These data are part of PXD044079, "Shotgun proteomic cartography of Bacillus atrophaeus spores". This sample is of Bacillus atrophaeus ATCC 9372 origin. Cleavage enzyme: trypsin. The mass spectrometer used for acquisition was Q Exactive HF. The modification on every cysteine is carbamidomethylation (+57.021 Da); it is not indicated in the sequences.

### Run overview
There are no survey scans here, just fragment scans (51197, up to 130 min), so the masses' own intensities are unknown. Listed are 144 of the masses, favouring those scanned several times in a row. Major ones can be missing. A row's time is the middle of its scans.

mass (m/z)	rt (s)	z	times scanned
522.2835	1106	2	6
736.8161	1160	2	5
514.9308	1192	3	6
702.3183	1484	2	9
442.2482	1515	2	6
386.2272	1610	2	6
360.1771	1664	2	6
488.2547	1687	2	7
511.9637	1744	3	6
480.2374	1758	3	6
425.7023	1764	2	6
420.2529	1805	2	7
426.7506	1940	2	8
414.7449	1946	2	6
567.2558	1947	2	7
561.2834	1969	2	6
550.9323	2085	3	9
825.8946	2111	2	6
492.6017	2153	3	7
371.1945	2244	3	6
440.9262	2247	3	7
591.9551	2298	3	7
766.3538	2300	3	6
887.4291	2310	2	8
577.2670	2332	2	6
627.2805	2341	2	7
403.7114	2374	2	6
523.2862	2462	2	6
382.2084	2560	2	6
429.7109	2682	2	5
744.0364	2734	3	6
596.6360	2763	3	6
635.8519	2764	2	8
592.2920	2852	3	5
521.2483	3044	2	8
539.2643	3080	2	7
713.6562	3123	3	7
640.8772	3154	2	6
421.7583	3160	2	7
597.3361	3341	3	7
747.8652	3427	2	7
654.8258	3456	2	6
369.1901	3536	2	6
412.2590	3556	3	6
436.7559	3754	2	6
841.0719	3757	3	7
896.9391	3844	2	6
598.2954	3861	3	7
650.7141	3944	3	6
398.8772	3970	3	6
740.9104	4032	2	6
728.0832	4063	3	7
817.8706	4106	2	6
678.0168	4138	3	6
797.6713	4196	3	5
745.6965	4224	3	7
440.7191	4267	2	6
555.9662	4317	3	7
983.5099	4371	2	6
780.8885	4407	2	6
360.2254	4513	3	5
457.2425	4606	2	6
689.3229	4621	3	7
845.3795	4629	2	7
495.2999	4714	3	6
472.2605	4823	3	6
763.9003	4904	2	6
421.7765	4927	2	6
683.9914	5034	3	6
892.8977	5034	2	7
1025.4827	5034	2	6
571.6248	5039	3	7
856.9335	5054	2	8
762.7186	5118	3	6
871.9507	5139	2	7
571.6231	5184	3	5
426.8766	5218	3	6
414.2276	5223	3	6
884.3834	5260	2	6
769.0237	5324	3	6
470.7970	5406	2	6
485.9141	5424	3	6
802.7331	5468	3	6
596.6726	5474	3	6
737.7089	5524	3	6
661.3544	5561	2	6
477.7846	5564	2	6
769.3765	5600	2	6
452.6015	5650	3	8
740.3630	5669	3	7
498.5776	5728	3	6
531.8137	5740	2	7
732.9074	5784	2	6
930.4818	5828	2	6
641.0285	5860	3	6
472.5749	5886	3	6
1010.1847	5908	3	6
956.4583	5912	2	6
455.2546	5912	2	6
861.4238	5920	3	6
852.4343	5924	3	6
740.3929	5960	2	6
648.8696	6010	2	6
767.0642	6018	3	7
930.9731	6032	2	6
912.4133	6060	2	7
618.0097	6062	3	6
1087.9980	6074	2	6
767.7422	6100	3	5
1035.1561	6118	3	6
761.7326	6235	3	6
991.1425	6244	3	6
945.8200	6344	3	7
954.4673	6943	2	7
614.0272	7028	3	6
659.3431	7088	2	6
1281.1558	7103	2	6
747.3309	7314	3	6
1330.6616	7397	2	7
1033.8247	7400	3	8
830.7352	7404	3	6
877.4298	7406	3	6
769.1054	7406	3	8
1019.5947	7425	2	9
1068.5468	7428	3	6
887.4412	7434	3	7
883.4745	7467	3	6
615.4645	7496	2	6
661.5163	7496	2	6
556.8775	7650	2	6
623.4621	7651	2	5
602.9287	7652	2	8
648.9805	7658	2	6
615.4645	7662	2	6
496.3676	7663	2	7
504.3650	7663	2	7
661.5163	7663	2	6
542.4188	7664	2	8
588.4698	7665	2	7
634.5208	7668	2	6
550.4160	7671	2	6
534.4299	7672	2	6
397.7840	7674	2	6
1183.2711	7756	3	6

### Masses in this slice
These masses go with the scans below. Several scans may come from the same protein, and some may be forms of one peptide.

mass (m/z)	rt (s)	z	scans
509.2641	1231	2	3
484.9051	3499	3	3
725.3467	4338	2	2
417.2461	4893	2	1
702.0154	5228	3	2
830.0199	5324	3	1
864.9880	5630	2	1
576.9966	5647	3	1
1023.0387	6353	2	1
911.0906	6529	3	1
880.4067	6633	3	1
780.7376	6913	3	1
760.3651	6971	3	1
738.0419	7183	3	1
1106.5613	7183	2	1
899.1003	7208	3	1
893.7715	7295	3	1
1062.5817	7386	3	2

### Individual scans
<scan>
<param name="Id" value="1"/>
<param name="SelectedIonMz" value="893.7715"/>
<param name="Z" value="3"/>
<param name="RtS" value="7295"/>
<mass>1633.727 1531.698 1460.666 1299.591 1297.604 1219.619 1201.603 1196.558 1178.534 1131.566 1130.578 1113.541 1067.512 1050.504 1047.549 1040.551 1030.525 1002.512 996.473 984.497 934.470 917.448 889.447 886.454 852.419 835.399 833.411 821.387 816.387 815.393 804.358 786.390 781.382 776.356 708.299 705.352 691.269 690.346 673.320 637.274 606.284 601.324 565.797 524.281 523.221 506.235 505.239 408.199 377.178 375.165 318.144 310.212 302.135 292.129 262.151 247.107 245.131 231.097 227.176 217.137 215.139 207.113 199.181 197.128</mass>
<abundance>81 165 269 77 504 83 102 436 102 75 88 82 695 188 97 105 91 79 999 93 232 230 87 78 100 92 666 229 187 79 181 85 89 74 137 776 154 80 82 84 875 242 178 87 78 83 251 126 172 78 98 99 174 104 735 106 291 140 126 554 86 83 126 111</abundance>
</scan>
Top hit: MLYDNALLLTAYTEAYQVTQDSR, high, 99%
Fragment ions: y2 262.151 | y3 377.178 | y4 505.239 | y5 606.284 | y6 705.352 | y7 833.411 | y8 996.473 | y9 1067.512 | y10 1196.558 | y11 1297.604 | y12 1460.666 | y13 1531.698 | b2 245.131 | b3 408.199 | b4 523.221 | b6 708.299 | b7 821.387 | b8 934.470 | b9 1047.549 | y7-18 815.393 | y7-17 816.387 | y10-18 1178.534 | b6-17 691.269 | b7-17 804.358 | b8-17 917.448 | b9-17 1030.525 | b10-17 1131.566 | a2 217.137 | internal LT-18 197.128 | internal LL-28 199.181 | internal LT 215.139 | internal LL 227.176 | internal TE 231.097 | internal YQ 292.129 | internal TEA 302.135

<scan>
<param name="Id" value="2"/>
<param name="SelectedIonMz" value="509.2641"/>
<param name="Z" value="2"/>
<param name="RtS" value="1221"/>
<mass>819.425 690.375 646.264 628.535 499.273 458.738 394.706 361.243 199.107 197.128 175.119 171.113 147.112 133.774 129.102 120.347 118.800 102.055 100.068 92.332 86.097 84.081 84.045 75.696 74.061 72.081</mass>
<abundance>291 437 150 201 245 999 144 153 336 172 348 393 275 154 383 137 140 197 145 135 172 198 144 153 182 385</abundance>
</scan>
Top hit: TPEGNGTLTK, high, 99%
Fragment ions: y1 147.112 | y3 361.243 | y7 690.375 | y8 819.425 | y9^2+ 458.738 | b2 199.107 | y1-18 129.102 | a1 74.061 | a2 171.113 | E-18 immonium 84.045 | K-17 immonium 84.081 | L/I immonium 86.097 | E immonium 102.055

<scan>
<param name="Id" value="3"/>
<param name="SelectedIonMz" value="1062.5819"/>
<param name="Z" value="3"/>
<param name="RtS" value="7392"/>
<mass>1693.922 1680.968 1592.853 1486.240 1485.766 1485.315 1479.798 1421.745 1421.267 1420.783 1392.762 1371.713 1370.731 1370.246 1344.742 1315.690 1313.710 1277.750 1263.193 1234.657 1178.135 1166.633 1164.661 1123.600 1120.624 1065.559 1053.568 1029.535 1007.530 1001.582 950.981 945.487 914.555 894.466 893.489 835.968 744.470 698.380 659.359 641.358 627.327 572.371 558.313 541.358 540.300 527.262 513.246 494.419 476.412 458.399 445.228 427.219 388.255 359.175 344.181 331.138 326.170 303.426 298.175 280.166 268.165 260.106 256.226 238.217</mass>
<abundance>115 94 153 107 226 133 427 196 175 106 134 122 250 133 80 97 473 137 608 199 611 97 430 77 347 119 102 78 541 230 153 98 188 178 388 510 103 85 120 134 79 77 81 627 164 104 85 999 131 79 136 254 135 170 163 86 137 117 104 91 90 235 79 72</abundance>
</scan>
Top hit: no peptide assigned
Seems to contain ions of: TLETLTGIDLIIDDTPEAVILSGFDPIRR, charge 3, m/z 1061.91; its peaks: b3 344.181 | b4 445.228 | y4 541.358 | b5 558.313 | b6 659.359

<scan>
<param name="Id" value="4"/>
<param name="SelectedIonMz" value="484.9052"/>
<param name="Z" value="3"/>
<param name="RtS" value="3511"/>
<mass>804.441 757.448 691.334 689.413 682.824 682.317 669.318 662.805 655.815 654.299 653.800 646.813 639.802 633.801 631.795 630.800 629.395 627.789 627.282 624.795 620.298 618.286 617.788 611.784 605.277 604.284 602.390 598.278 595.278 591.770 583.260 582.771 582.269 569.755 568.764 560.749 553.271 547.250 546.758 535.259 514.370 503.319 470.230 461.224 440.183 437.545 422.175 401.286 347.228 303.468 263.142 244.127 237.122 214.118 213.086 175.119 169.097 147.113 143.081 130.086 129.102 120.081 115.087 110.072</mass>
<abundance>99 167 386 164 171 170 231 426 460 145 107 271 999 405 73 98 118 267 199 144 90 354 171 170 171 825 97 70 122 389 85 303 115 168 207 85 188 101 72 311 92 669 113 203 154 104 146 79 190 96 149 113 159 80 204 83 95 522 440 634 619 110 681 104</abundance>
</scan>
Top hit: unidentified
Seems to contain ions of: TNHSIPDSVGVSLK, charge 3, m/z 485.26; its peaks: y1 147.113 | y3 347.228 | y5 503.319 | b5 553.271 | y6 602.390 | y8 804.441

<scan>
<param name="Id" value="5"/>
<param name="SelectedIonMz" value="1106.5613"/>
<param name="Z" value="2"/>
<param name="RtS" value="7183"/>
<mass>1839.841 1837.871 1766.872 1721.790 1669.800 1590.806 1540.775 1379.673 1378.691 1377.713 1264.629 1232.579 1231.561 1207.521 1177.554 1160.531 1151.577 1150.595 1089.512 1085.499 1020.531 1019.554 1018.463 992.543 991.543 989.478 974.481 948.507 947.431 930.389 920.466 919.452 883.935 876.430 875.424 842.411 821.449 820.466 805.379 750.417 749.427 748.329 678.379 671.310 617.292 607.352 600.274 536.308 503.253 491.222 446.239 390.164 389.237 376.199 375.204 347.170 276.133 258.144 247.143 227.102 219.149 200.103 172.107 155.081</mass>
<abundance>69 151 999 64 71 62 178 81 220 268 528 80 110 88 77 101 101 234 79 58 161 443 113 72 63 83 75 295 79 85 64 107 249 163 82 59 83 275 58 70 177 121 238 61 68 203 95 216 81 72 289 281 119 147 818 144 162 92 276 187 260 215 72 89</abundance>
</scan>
Top hit: VFQAPEYLNMAQAAAAFIEK, high, 99%
Fragment ions: y3 389.237 | y4 536.308 | y5 607.352 | y6 678.379 | y7 749.427 | y8 820.466 | y9 948.507 | y10 1019.554 | y11 1150.595 | y12 1264.629 | y13 1377.713 | y14 1540.775 | y15 1669.800 | y16 1766.872 | y16^2+ 883.935 | y17^2+ 919.452 | b2 247.143 | b3 375.204 | b4 446.239 | y2-18 258.144 | y16-17^2+ 875.424 | y18-18^2+ 974.481 | a2 219.149 | internal QA-28 172.107 | internal QA 200.103 | internal PE 227.102 | internal FQ 276.133 | internal FQA 347.170 | internal PEY 390.164 | internal PEYLN 617.292 | internal PEYLNM 748.329

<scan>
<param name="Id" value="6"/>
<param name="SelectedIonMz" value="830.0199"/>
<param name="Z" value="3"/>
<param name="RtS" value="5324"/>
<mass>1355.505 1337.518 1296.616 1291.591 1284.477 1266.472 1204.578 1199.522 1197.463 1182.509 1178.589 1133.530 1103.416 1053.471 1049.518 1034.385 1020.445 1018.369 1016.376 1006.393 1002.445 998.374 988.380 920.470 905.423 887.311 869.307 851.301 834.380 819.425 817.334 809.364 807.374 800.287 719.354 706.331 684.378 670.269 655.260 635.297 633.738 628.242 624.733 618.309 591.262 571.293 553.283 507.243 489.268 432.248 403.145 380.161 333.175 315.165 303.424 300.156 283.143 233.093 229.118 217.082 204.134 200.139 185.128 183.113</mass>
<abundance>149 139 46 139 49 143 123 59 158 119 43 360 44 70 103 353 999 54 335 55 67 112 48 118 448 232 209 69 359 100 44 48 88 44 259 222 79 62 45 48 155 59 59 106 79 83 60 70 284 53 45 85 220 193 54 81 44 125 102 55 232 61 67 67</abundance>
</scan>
Top hit: EMTHEDGSFYSALDADTEGVEGK, high, 99%
Fragment ions: y2 204.134 | y3 333.175 | y4 432.248 | y5 489.268 | y6 618.309 | y7 719.354 | y8 834.380 | y9 905.423 | y10 1020.445 | y11 1133.530 | y12 1204.578 | y13 1291.591 | b5 628.242 | b7 800.287 | b8 887.311 | b9 1034.385 | b10 1197.463 | b11 1284.477 | b12 1355.505 | y3-18 315.165 | y10-18 1002.445 | b8-18 869.307 | b9-18 1016.376 | b11-18 1266.472 | b11-18^2+ 633.738 | b12-18 1337.518 | a2 233.093 | a9 1006.393 | internal AL 185.128 | internal DT 217.082 | internal LD 229.118 | internal ALD 300.156 | internal DADT 403.145

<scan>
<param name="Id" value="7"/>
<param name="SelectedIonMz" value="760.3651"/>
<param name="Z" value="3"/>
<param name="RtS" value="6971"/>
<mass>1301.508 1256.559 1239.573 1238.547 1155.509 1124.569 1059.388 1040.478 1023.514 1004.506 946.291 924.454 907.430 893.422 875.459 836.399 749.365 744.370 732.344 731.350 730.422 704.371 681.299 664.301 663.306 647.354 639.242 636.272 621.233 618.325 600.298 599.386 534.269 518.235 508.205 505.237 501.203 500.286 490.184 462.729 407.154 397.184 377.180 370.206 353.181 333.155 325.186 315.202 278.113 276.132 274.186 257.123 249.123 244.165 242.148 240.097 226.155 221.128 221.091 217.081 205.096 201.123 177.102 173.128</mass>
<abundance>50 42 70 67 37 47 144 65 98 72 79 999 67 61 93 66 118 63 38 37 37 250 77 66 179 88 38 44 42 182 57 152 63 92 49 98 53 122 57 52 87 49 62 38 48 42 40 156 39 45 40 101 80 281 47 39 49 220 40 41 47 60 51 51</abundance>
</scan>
Top hit: TFQQLMSGFDTVYGGFGQAPK, high, 99%
Fragment ions: y2 244.165 | y3 315.202 | y5 500.286 | y6 647.354 | y7 704.371 | y9 924.454 | y9^2+ 462.729 | y10 1023.514 | y11 1124.569 | b2 249.123 | b3 377.180 | b4 505.237 | b5 618.325 | b6 749.365 | b7 836.399 | b8 893.422 | b9 1040.478 | b10 1155.509 | b11 1256.559 | y2-18 226.155 | y8-17 744.370 | y9-17 907.430 | b6-18 731.350 | b6-17 732.344 | b11-18 1238.547 | a2 221.128 | internal TV-28 173.128 | internal GF-28 177.102 | internal TV 201.123 | internal GF 205.096 | internal DT 217.081 | internal YG 221.091 | internal QL 242.148 | internal QQ 257.123 | internal FQ 276.132 | internal YGG 278.113 | internal FGQ 333.155 | internal QQL 370.206 | internal SGFD 407.154

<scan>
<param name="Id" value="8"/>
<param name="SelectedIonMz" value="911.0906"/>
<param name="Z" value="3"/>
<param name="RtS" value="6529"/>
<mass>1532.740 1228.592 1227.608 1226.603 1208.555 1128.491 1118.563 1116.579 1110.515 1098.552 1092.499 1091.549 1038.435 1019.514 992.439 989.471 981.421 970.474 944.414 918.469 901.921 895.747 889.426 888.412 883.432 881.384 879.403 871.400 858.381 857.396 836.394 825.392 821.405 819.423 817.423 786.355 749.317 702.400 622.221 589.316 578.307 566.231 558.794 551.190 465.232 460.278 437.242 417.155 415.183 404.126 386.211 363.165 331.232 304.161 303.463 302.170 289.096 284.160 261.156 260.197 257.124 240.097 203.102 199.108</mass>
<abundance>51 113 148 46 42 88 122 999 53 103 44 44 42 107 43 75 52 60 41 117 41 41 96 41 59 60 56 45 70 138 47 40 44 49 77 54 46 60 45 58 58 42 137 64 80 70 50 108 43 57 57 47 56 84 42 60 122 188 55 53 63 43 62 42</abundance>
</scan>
Top hit: TTVYICENFACQQPTTDIEEAIK, high, 99%
Fragment ions: y2 260.197 | y3 331.232 | y4 460.278 | y5 589.316 | y6 702.400 | y7 817.423 | y8 918.469 | y9 1019.514 | y10 1116.579 | y10^2+ 558.794 | y13 1532.740 | b2 203.102 | b3 302.170 | b4 465.232 | b5 578.307 | b8 981.421 | b9 1128.491 | y10-18 1098.552 | y11-18 1226.603 | y11-17 1227.608 | b3-18 284.160 | internal PT 199.108 | internal QQ 257.124 | internal CQ 289.096 | internal PTTD 415.183 | internal CQQ 417.155 | internal CENF 551.190

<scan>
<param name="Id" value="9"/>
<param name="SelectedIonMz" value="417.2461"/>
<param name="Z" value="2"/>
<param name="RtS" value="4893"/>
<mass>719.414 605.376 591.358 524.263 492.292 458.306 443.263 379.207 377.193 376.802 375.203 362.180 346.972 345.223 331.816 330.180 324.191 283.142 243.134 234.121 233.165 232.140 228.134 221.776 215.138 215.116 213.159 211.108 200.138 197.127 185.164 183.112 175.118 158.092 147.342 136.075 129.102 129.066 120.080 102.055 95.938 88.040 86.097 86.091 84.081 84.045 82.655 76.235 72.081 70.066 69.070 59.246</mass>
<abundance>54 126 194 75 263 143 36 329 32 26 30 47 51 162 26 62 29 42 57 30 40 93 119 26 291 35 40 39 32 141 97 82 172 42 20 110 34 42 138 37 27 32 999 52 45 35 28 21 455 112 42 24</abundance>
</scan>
Top hit: EIVIFGR, high, 99%
Fragment ions: y1 175.118 | y2 232.140 | y3 379.207 | y4 492.292 | y5 591.358 | b2 243.134 | y1-17 158.092 | y2-17 215.116 | y3-17 362.180 | b3-18 324.191 | a1 102.055 | a2 215.138 | internal IV-28 185.164 | internal IV 213.159 | V immonium 72.081 | E-18 immonium 84.045 | L/I immonium 86.097 | F immonium 120.080

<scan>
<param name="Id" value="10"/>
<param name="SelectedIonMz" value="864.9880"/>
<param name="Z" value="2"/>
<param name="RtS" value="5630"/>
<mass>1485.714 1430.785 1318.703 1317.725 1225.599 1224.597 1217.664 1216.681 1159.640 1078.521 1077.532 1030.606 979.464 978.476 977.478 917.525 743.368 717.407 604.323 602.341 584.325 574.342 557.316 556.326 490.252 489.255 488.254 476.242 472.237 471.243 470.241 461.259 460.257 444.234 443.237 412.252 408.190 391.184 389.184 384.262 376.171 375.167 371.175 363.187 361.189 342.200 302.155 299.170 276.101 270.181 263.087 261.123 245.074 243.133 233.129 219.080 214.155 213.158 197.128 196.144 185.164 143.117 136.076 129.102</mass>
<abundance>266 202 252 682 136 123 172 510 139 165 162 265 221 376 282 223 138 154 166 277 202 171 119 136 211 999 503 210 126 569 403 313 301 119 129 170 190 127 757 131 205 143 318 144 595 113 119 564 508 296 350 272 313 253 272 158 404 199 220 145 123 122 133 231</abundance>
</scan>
Top hit: LGQLTGELSLIEKAEK, high, 99%
Fragment ions: y5 604.323 | y6 717.407 | y8 917.525 | y9 1030.606 | y10 1159.640 | y11 1216.681 | y12 1317.725 | y13 1430.785 | b3 299.170 | b4 412.252 | y1-18 129.102 | a2 143.117

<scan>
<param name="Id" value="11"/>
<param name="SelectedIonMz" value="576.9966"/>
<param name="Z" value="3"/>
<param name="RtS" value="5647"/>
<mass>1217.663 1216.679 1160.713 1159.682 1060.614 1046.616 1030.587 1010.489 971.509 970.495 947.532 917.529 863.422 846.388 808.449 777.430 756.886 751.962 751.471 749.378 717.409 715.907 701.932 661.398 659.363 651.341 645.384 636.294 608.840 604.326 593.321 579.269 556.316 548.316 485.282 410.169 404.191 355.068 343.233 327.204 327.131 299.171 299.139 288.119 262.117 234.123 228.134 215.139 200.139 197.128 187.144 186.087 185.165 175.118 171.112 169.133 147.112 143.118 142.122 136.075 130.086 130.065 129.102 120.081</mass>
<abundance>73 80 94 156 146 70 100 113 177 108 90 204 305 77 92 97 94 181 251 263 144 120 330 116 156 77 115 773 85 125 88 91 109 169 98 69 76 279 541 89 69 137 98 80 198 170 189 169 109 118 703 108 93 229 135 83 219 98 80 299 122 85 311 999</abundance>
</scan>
The same neutral mass as scan 10, in a different charge state and at about the same time. Shared peaks include scan 10's b3, y5, y6, y8 and y11.
Top hit: LGQLTGELSLIEKAEK, high, 99%
Fragment ions: y1 147.112 | y5 604.326 | y6 717.409 | y8 917.529 | y11 1216.679 | y11^2+ 608.840 | y12^2+ 659.363 | y13^2+ 715.907 | y15^2+ 808.449 | b2 171.112 | b3 299.171 | y1-18 129.102 | y1-17 130.086 | a2 143.118
Likely also present: AAFNIGCMIR, charge 2, m/z 576.79; its peaks: y1 175.118 | b4 404.191 | y4 579.269 | y5 636.294 | y6 749.378 | y7 863.422 | y8 1010.489

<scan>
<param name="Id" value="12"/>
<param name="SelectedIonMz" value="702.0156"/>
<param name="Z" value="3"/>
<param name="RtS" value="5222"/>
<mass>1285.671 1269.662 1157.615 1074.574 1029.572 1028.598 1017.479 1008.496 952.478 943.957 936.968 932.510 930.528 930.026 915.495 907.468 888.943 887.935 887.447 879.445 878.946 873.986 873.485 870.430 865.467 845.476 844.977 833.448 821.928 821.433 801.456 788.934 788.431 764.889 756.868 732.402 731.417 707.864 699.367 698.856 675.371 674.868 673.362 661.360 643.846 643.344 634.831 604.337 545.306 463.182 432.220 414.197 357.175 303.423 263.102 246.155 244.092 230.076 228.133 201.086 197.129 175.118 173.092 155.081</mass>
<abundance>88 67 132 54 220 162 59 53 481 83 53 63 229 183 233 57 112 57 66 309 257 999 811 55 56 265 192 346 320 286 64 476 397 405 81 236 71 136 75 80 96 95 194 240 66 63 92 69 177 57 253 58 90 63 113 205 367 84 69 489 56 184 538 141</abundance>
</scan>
Top hit: AEFDLNEQEINKQLGEAR, high, 99%
Fragment ions: y1 175.118 | y2 246.155 | y4 432.220 | y5 545.306 | y6 673.362 | y7 801.456 | y8 915.495 | y10 1157.615 | y11 1285.671 | y11^2+ 643.344 | y12^2+ 707.864 | y13^2+ 764.889 | y14^2+ 821.433 | y15^2+ 878.946 | y16^2+ 952.478 | b2 201.086 | b4 463.182 | y11-17^2+ 634.831 | y12-18^2+ 698.856 | y15-17^2+ 870.430 | y16-17^2+ 943.957 | y17-17^2+ 1008.496 | a2 173.092 | y11^2+ iso1 643.846 | y14^2+ iso1 821.928 | y15^2+ iso1 879.445
Likely also present: GGELGINIRYPVTAGSQTIR, charge 3, m/z 701.39; its peaks: b3 244.092 | b4 357.175 | b5 414.197 | y5 604.337 | y6 661.360 | y7 732.402 | y8 833.448 | y9 932.510 | y10 1029.572

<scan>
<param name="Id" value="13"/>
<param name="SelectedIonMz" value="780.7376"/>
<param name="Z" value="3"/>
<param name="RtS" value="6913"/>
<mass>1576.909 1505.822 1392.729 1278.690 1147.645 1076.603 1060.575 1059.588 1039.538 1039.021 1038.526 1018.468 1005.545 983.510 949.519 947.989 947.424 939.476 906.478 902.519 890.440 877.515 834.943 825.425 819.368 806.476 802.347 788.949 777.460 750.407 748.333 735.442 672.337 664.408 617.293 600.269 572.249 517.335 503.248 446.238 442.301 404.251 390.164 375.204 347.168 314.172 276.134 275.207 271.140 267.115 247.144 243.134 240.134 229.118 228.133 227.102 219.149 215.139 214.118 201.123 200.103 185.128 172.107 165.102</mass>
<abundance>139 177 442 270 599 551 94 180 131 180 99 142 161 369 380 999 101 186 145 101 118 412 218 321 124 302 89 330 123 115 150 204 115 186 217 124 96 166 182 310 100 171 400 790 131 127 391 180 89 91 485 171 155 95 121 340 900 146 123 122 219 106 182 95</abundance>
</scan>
Against scan 5, the neutral mass is about 128.08 Da heavier. Recurring here: that scan's b2, b3 and b4. Shifted by that mass: that scan's y5 to 735.442 (y6 here), y6 to 806.476 (y7 here), y7 to 877.515 (y8 here), y9 to 1076.603 (y10 here), y10 to 1147.645 (y11 here).
Top hit: VFQAPEYLNMAQAAAAFIEKK, high, 99%
Fragment ions: y2 275.207 | y3 404.251 | y4 517.335 | y5 664.408 | y6 735.442 | y7 806.476 | y8 877.515 | y10 1076.603 | y11 1147.645 | y12 1278.690 | y13 1392.729 | y14 1505.822 | y15^2+ 834.943 | y17^2+ 947.989 | y18^2+ 983.510 | b2 247.144 | b3 375.204 | b4 446.238 | b6 672.337 | y10-17 1059.588 | y17-17^2+ 939.476 | y19-18^2+ 1038.526 | y19-17^2+ 1039.021 | a2 219.149 | internal QA-28 172.107 | internal QA 200.103 | internal AAA 214.118 | internal IE-28 215.139 | internal PE 227.102 | internal LN 228.133 | internal IE 243.134 | internal AQA 271.140 | internal FQ 276.134 | internal PEY 390.164 | internal PEYL 503.248 | internal PEYLN 617.293 | internal PEYLNM 748.333

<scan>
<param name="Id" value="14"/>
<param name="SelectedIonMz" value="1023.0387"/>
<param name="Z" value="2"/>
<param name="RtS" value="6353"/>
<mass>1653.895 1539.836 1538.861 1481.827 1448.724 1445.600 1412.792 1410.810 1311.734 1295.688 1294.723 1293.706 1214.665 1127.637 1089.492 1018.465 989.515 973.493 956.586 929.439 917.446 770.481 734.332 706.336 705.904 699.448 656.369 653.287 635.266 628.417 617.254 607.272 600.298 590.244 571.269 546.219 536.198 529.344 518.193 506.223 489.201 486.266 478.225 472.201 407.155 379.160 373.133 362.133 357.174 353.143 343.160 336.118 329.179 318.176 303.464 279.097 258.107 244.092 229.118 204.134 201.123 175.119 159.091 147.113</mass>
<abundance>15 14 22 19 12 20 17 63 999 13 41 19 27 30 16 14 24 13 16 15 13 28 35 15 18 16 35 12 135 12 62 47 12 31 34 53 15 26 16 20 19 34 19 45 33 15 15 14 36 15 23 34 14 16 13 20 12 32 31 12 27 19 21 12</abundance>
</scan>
Top hit: EVYDGAVPSGNSVAAVQLLR, high, 99%
Fragment ions: y1 175.119 | y4 529.344 | y5 628.417 | y6 699.448 | y7 770.481 | y9 956.586 | y11 1127.637 | y12 1214.665 | y13 1311.734 | y13^2+ 656.369 | y14 1410.810 | y14^2+ 705.904 | y15 1481.827 | y16 1538.861 | y17 1653.895 | b2 229.118 | b6 635.266 | b7 734.332 | b11 1089.492 | y13-18 1293.706 | y13-17 1294.723 | b4-18 489.201 | b5-18 546.219 | b6-18 617.254 | a2 201.123 | a6 607.272 | a7 706.336 | internal DGA 244.092 | internal YD 279.097 | internal SVAA 329.179 | internal YDG 336.118 | internal DGAV 343.160 | internal YDGA 407.155

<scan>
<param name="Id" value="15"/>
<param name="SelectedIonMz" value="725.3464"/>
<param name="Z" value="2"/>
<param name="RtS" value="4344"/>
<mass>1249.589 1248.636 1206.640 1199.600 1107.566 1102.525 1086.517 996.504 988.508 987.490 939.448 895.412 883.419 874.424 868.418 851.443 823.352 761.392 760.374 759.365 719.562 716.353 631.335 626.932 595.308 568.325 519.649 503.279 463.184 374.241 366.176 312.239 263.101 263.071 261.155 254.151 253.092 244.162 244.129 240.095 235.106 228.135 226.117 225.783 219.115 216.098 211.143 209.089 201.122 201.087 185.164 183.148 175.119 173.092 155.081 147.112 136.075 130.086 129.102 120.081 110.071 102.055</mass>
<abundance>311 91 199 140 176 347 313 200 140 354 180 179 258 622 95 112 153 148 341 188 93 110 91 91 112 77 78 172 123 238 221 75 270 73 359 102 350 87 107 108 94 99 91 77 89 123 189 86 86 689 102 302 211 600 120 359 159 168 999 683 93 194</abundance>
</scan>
Against scan 12, this peptide measures about 654.35 Da lighter. Recurring here: that scan's b2 and b4. Moved by the same mass: scan 12's y7 to 147.112 (y1 here), y8 to 261.155 (y2 here), y10 to 503.279 (y4 here), y11 to 631.335 (y5 here).
Top hit: AEFDLNEQEINK, high, 99%
Fragment ions: y1 147.112 | y2 261.155 | y3 374.241 | y4 503.279 | y5 631.335 | y6 760.374 | y7 874.424 | y9 1102.525 | y10 1249.589 | b2 201.087 | b4 463.184 | y1-18 129.102 | y1-17 130.086 | y2-17 244.129 | a2 173.092 | precursor-18^2+ 716.353 | internal LN 228.135 | internal FD-28 235.106 | internal FD 263.101 | E immonium 102.055 | F immonium 120.081

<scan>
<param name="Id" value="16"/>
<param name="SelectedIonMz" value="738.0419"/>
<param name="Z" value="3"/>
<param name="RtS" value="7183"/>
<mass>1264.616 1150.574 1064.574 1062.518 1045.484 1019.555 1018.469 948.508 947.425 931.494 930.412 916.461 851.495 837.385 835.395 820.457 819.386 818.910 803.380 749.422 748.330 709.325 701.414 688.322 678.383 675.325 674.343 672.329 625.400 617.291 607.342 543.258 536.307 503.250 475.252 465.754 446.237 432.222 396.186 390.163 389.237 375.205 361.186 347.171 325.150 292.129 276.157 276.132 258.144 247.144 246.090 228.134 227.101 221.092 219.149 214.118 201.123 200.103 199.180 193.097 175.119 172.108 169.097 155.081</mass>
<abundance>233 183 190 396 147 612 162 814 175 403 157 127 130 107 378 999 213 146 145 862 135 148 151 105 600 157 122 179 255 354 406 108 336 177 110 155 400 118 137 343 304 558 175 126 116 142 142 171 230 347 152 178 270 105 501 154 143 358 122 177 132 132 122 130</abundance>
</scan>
Same neutral mass as scan 5, at another charge and at about the same time. Shared peaks include that scan's y4, y5, y6, y7, y8, y9, y10 and y11.
Top hit: VFQAPEYLNMAQAAAAFIEK, high, 99%
Fragment ions: y2 276.157 | y3 389.237 | y4 536.307 | y5 607.342 | y6 678.383 | y7 749.422 | y8 820.457 | y9 948.508 | y10 1019.555 | y11 1150.574 | b2 247.144 | b3 375.205 | b4 446.237 | b6 672.329 | b7 835.395 | b9 1062.518 | b11 1264.616 | y2-18 258.144 | y9-17 931.494 | y9-18^2+ 465.754 | b9-17 1045.484 | a2 219.149 | internal AP 169.097 | internal QA-28 172.108 | internal QA 200.103 | internal AAA 214.118 | internal PE 227.101 | internal LN 228.134 | internal NM 246.090 | internal FQ 276.132 | internal FQA 347.171 | internal AAAF 361.186 | internal PEY 390.163 | internal PEYL 503.250 | internal PEYLN 617.291 | internal PEYLNM 748.330

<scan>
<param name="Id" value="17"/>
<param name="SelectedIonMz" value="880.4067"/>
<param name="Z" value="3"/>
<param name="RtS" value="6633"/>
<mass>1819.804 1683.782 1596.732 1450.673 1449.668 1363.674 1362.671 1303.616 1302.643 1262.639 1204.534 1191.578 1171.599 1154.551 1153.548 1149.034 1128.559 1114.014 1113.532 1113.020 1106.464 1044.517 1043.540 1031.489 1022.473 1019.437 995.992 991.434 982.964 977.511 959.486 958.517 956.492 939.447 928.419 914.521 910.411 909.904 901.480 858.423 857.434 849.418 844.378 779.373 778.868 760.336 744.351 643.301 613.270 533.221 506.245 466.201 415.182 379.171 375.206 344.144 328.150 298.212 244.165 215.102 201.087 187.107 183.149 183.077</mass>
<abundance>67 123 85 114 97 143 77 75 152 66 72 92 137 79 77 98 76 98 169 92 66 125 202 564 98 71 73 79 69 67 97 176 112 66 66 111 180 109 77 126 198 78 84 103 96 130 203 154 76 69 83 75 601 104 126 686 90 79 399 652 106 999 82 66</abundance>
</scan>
Top hit: DVEAYPSGHSFFMQSVLTHMMPK, high, 99%
Fragment ions: y2 244.165 | y3 375.206 | y4 506.245 | y5 643.301 | y6 744.351 | y7 857.434 | y8 956.492 | y9 1043.540 | y10 1171.599 | y11 1302.643 | y14 1683.782 | y16^2+ 939.447 | y17^2+ 982.964 | y18^2+ 1031.489 | y19^2+ 1113.020 | b2 215.102 | b3 344.144 | b4 415.182 | y10-17 1154.551 | y18-18^2+ 1022.473 | y21-17^2+ 1204.534 | a2 187.107 | internal EA-18 183.077 | internal EA 201.087 | internal PSGH 379.171 | internal PSGHS 466.201 | internal PSGHSF 613.270

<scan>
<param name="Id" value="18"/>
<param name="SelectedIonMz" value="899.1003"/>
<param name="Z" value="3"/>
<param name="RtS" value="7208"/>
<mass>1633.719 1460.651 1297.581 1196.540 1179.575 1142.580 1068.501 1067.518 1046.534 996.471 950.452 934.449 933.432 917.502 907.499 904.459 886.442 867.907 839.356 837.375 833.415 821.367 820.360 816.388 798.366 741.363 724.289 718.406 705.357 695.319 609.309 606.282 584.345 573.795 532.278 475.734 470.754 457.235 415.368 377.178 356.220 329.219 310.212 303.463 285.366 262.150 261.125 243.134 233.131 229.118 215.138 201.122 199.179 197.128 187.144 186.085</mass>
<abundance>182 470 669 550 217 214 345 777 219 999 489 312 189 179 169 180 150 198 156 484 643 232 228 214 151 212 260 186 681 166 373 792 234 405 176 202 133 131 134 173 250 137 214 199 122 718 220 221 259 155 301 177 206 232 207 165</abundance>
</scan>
Relative to scan 1, this peptide measures about 15.99 Da heavier. Recurring here: that scan's y5, y6, y7, y8, y9, y10, y11 and y12. Shifted by that mass: scan 1's b2 to 261.125, b6 to 724.289, b7 to 837.375, b8 to 950.452.
Top hit: M[Oxidation]LYDNALLLTAYTEAYQVTQDSR, high, 99%
Fragment ions: y2 262.150 | y3 377.178 | y5 606.282 | y6 705.357 | y7 833.415 | y8 996.471 | y9 1067.518 | y10 1196.540 | y11 1297.581 | y12 1460.651 | b2 261.125 | b6 724.289 | b7 837.375 | b8 950.452 | y7-17 816.388 | b2-64 197.128 | b7-17 820.360 | b8-17 933.432 | b9-17 1046.534 | a2 233.131 | internal NA 186.085 | internal LT-28 187.144 | internal VT 201.122 | internal LT 215.138 | internal QVTQ 457.235 | b7-17 iso1 821.367

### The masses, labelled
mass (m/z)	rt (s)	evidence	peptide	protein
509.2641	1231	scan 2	TPEGNGTLTK	Spermatogenesis-associated protein 20-like TRX domain-containing protein (A0ABM5M3A2)
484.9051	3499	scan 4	unlabelled	-
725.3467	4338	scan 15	AEFDLNEQEINK	Spermatogenesis-associated protein 20-like TRX domain-containing protein (A0ABM5M3A2)
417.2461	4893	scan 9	EIVIFGR	Spermatogenesis-associated protein 20-like TRX domain-containing protein (A0ABM5M3A2)
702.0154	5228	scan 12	AEFDLNEQEINKQLGEAR	Spermatogenesis-associated protein 20-like TRX domain-containing protein (A0ABM5M3A2)
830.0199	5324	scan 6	EMTHEDGSFYSALDADTEGVEGK	Spermatogenesis-associated protein 20-like TRX domain-containing protein (A0ABM5M3A2)
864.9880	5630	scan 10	LGQLTGELSLIEKAEK	Spermatogenesis-associated protein 20-like TRX domain-containing protein (A0ABM5M3A2)
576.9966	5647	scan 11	LGQLTGELSLIEKAEK	Spermatogenesis-associated protein 20-like TRX domain-containing protein (A0ABM5M3A2)
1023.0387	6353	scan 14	EVYDGAVPSGNSVAAVQLLR	Spermatogenesis-associated protein 20-like TRX domain-containing protein (A0ABM5M3A2)
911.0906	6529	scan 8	TTVYICENFACQQPTTDIEEAIK	Spermatogenesis-associated protein 20-like TRX domain-containing protein (A0ABM5M3A2)
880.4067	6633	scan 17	DVEAYPSGHSFFMQSVLTHMMPK	Spermatogenesis-associated protein 20-like TRX domain-containing protein (A0ABM5M3A2)
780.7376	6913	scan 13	VFQAPEYLNMAQAAAAFIEKK	Spermatogenesis-associated protein 20-like TRX domain-containing protein (A0ABM5M3A2)
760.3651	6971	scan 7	TFQQLMSGFDTVYGGFGQAPK	Spermatogenesis-associated protein 20-like TRX domain-containing protein (A0ABM5M3A2)
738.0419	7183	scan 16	VFQAPEYLNMAQAAAAFIEK	Spermatogenesis-associated protein 20-like TRX domain-containing protein (A0ABM5M3A2)
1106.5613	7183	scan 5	VFQAPEYLNMAQAAAAFIEK	Spermatogenesis-associated protein 20-like TRX domain-containing protein (A0ABM5M3A2)
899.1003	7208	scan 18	M[Oxidation]LYDNALLLTAYTEAYQVTQDSR	Spermatogenesis-associated protein 20-like TRX domain-containing protein (A0ABM5M3A2)
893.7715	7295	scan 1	MLYDNALLLTAYTEAYQVTQDSR	Spermatogenesis-associated protein 20-like TRX domain-containing protein (A0ABM5M3A2)
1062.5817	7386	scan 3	unlabelled	-

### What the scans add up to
- Scans 1, 2, 5, 6, 7, 8, 9, 10, 11, 12, 13, 14, 15, 16, 17 and 18: 13 peptides of Spermatogenesis-associated protein 20-like TRX domain-containing protein (BATR1942_18470, A0ABM5M3A2). These scans cover residues 172-181, 187-207, 270-292, 307-329, 380-397, 434-454, 537-572, 580-602, 604-610 and 659-681 of its 687 residues.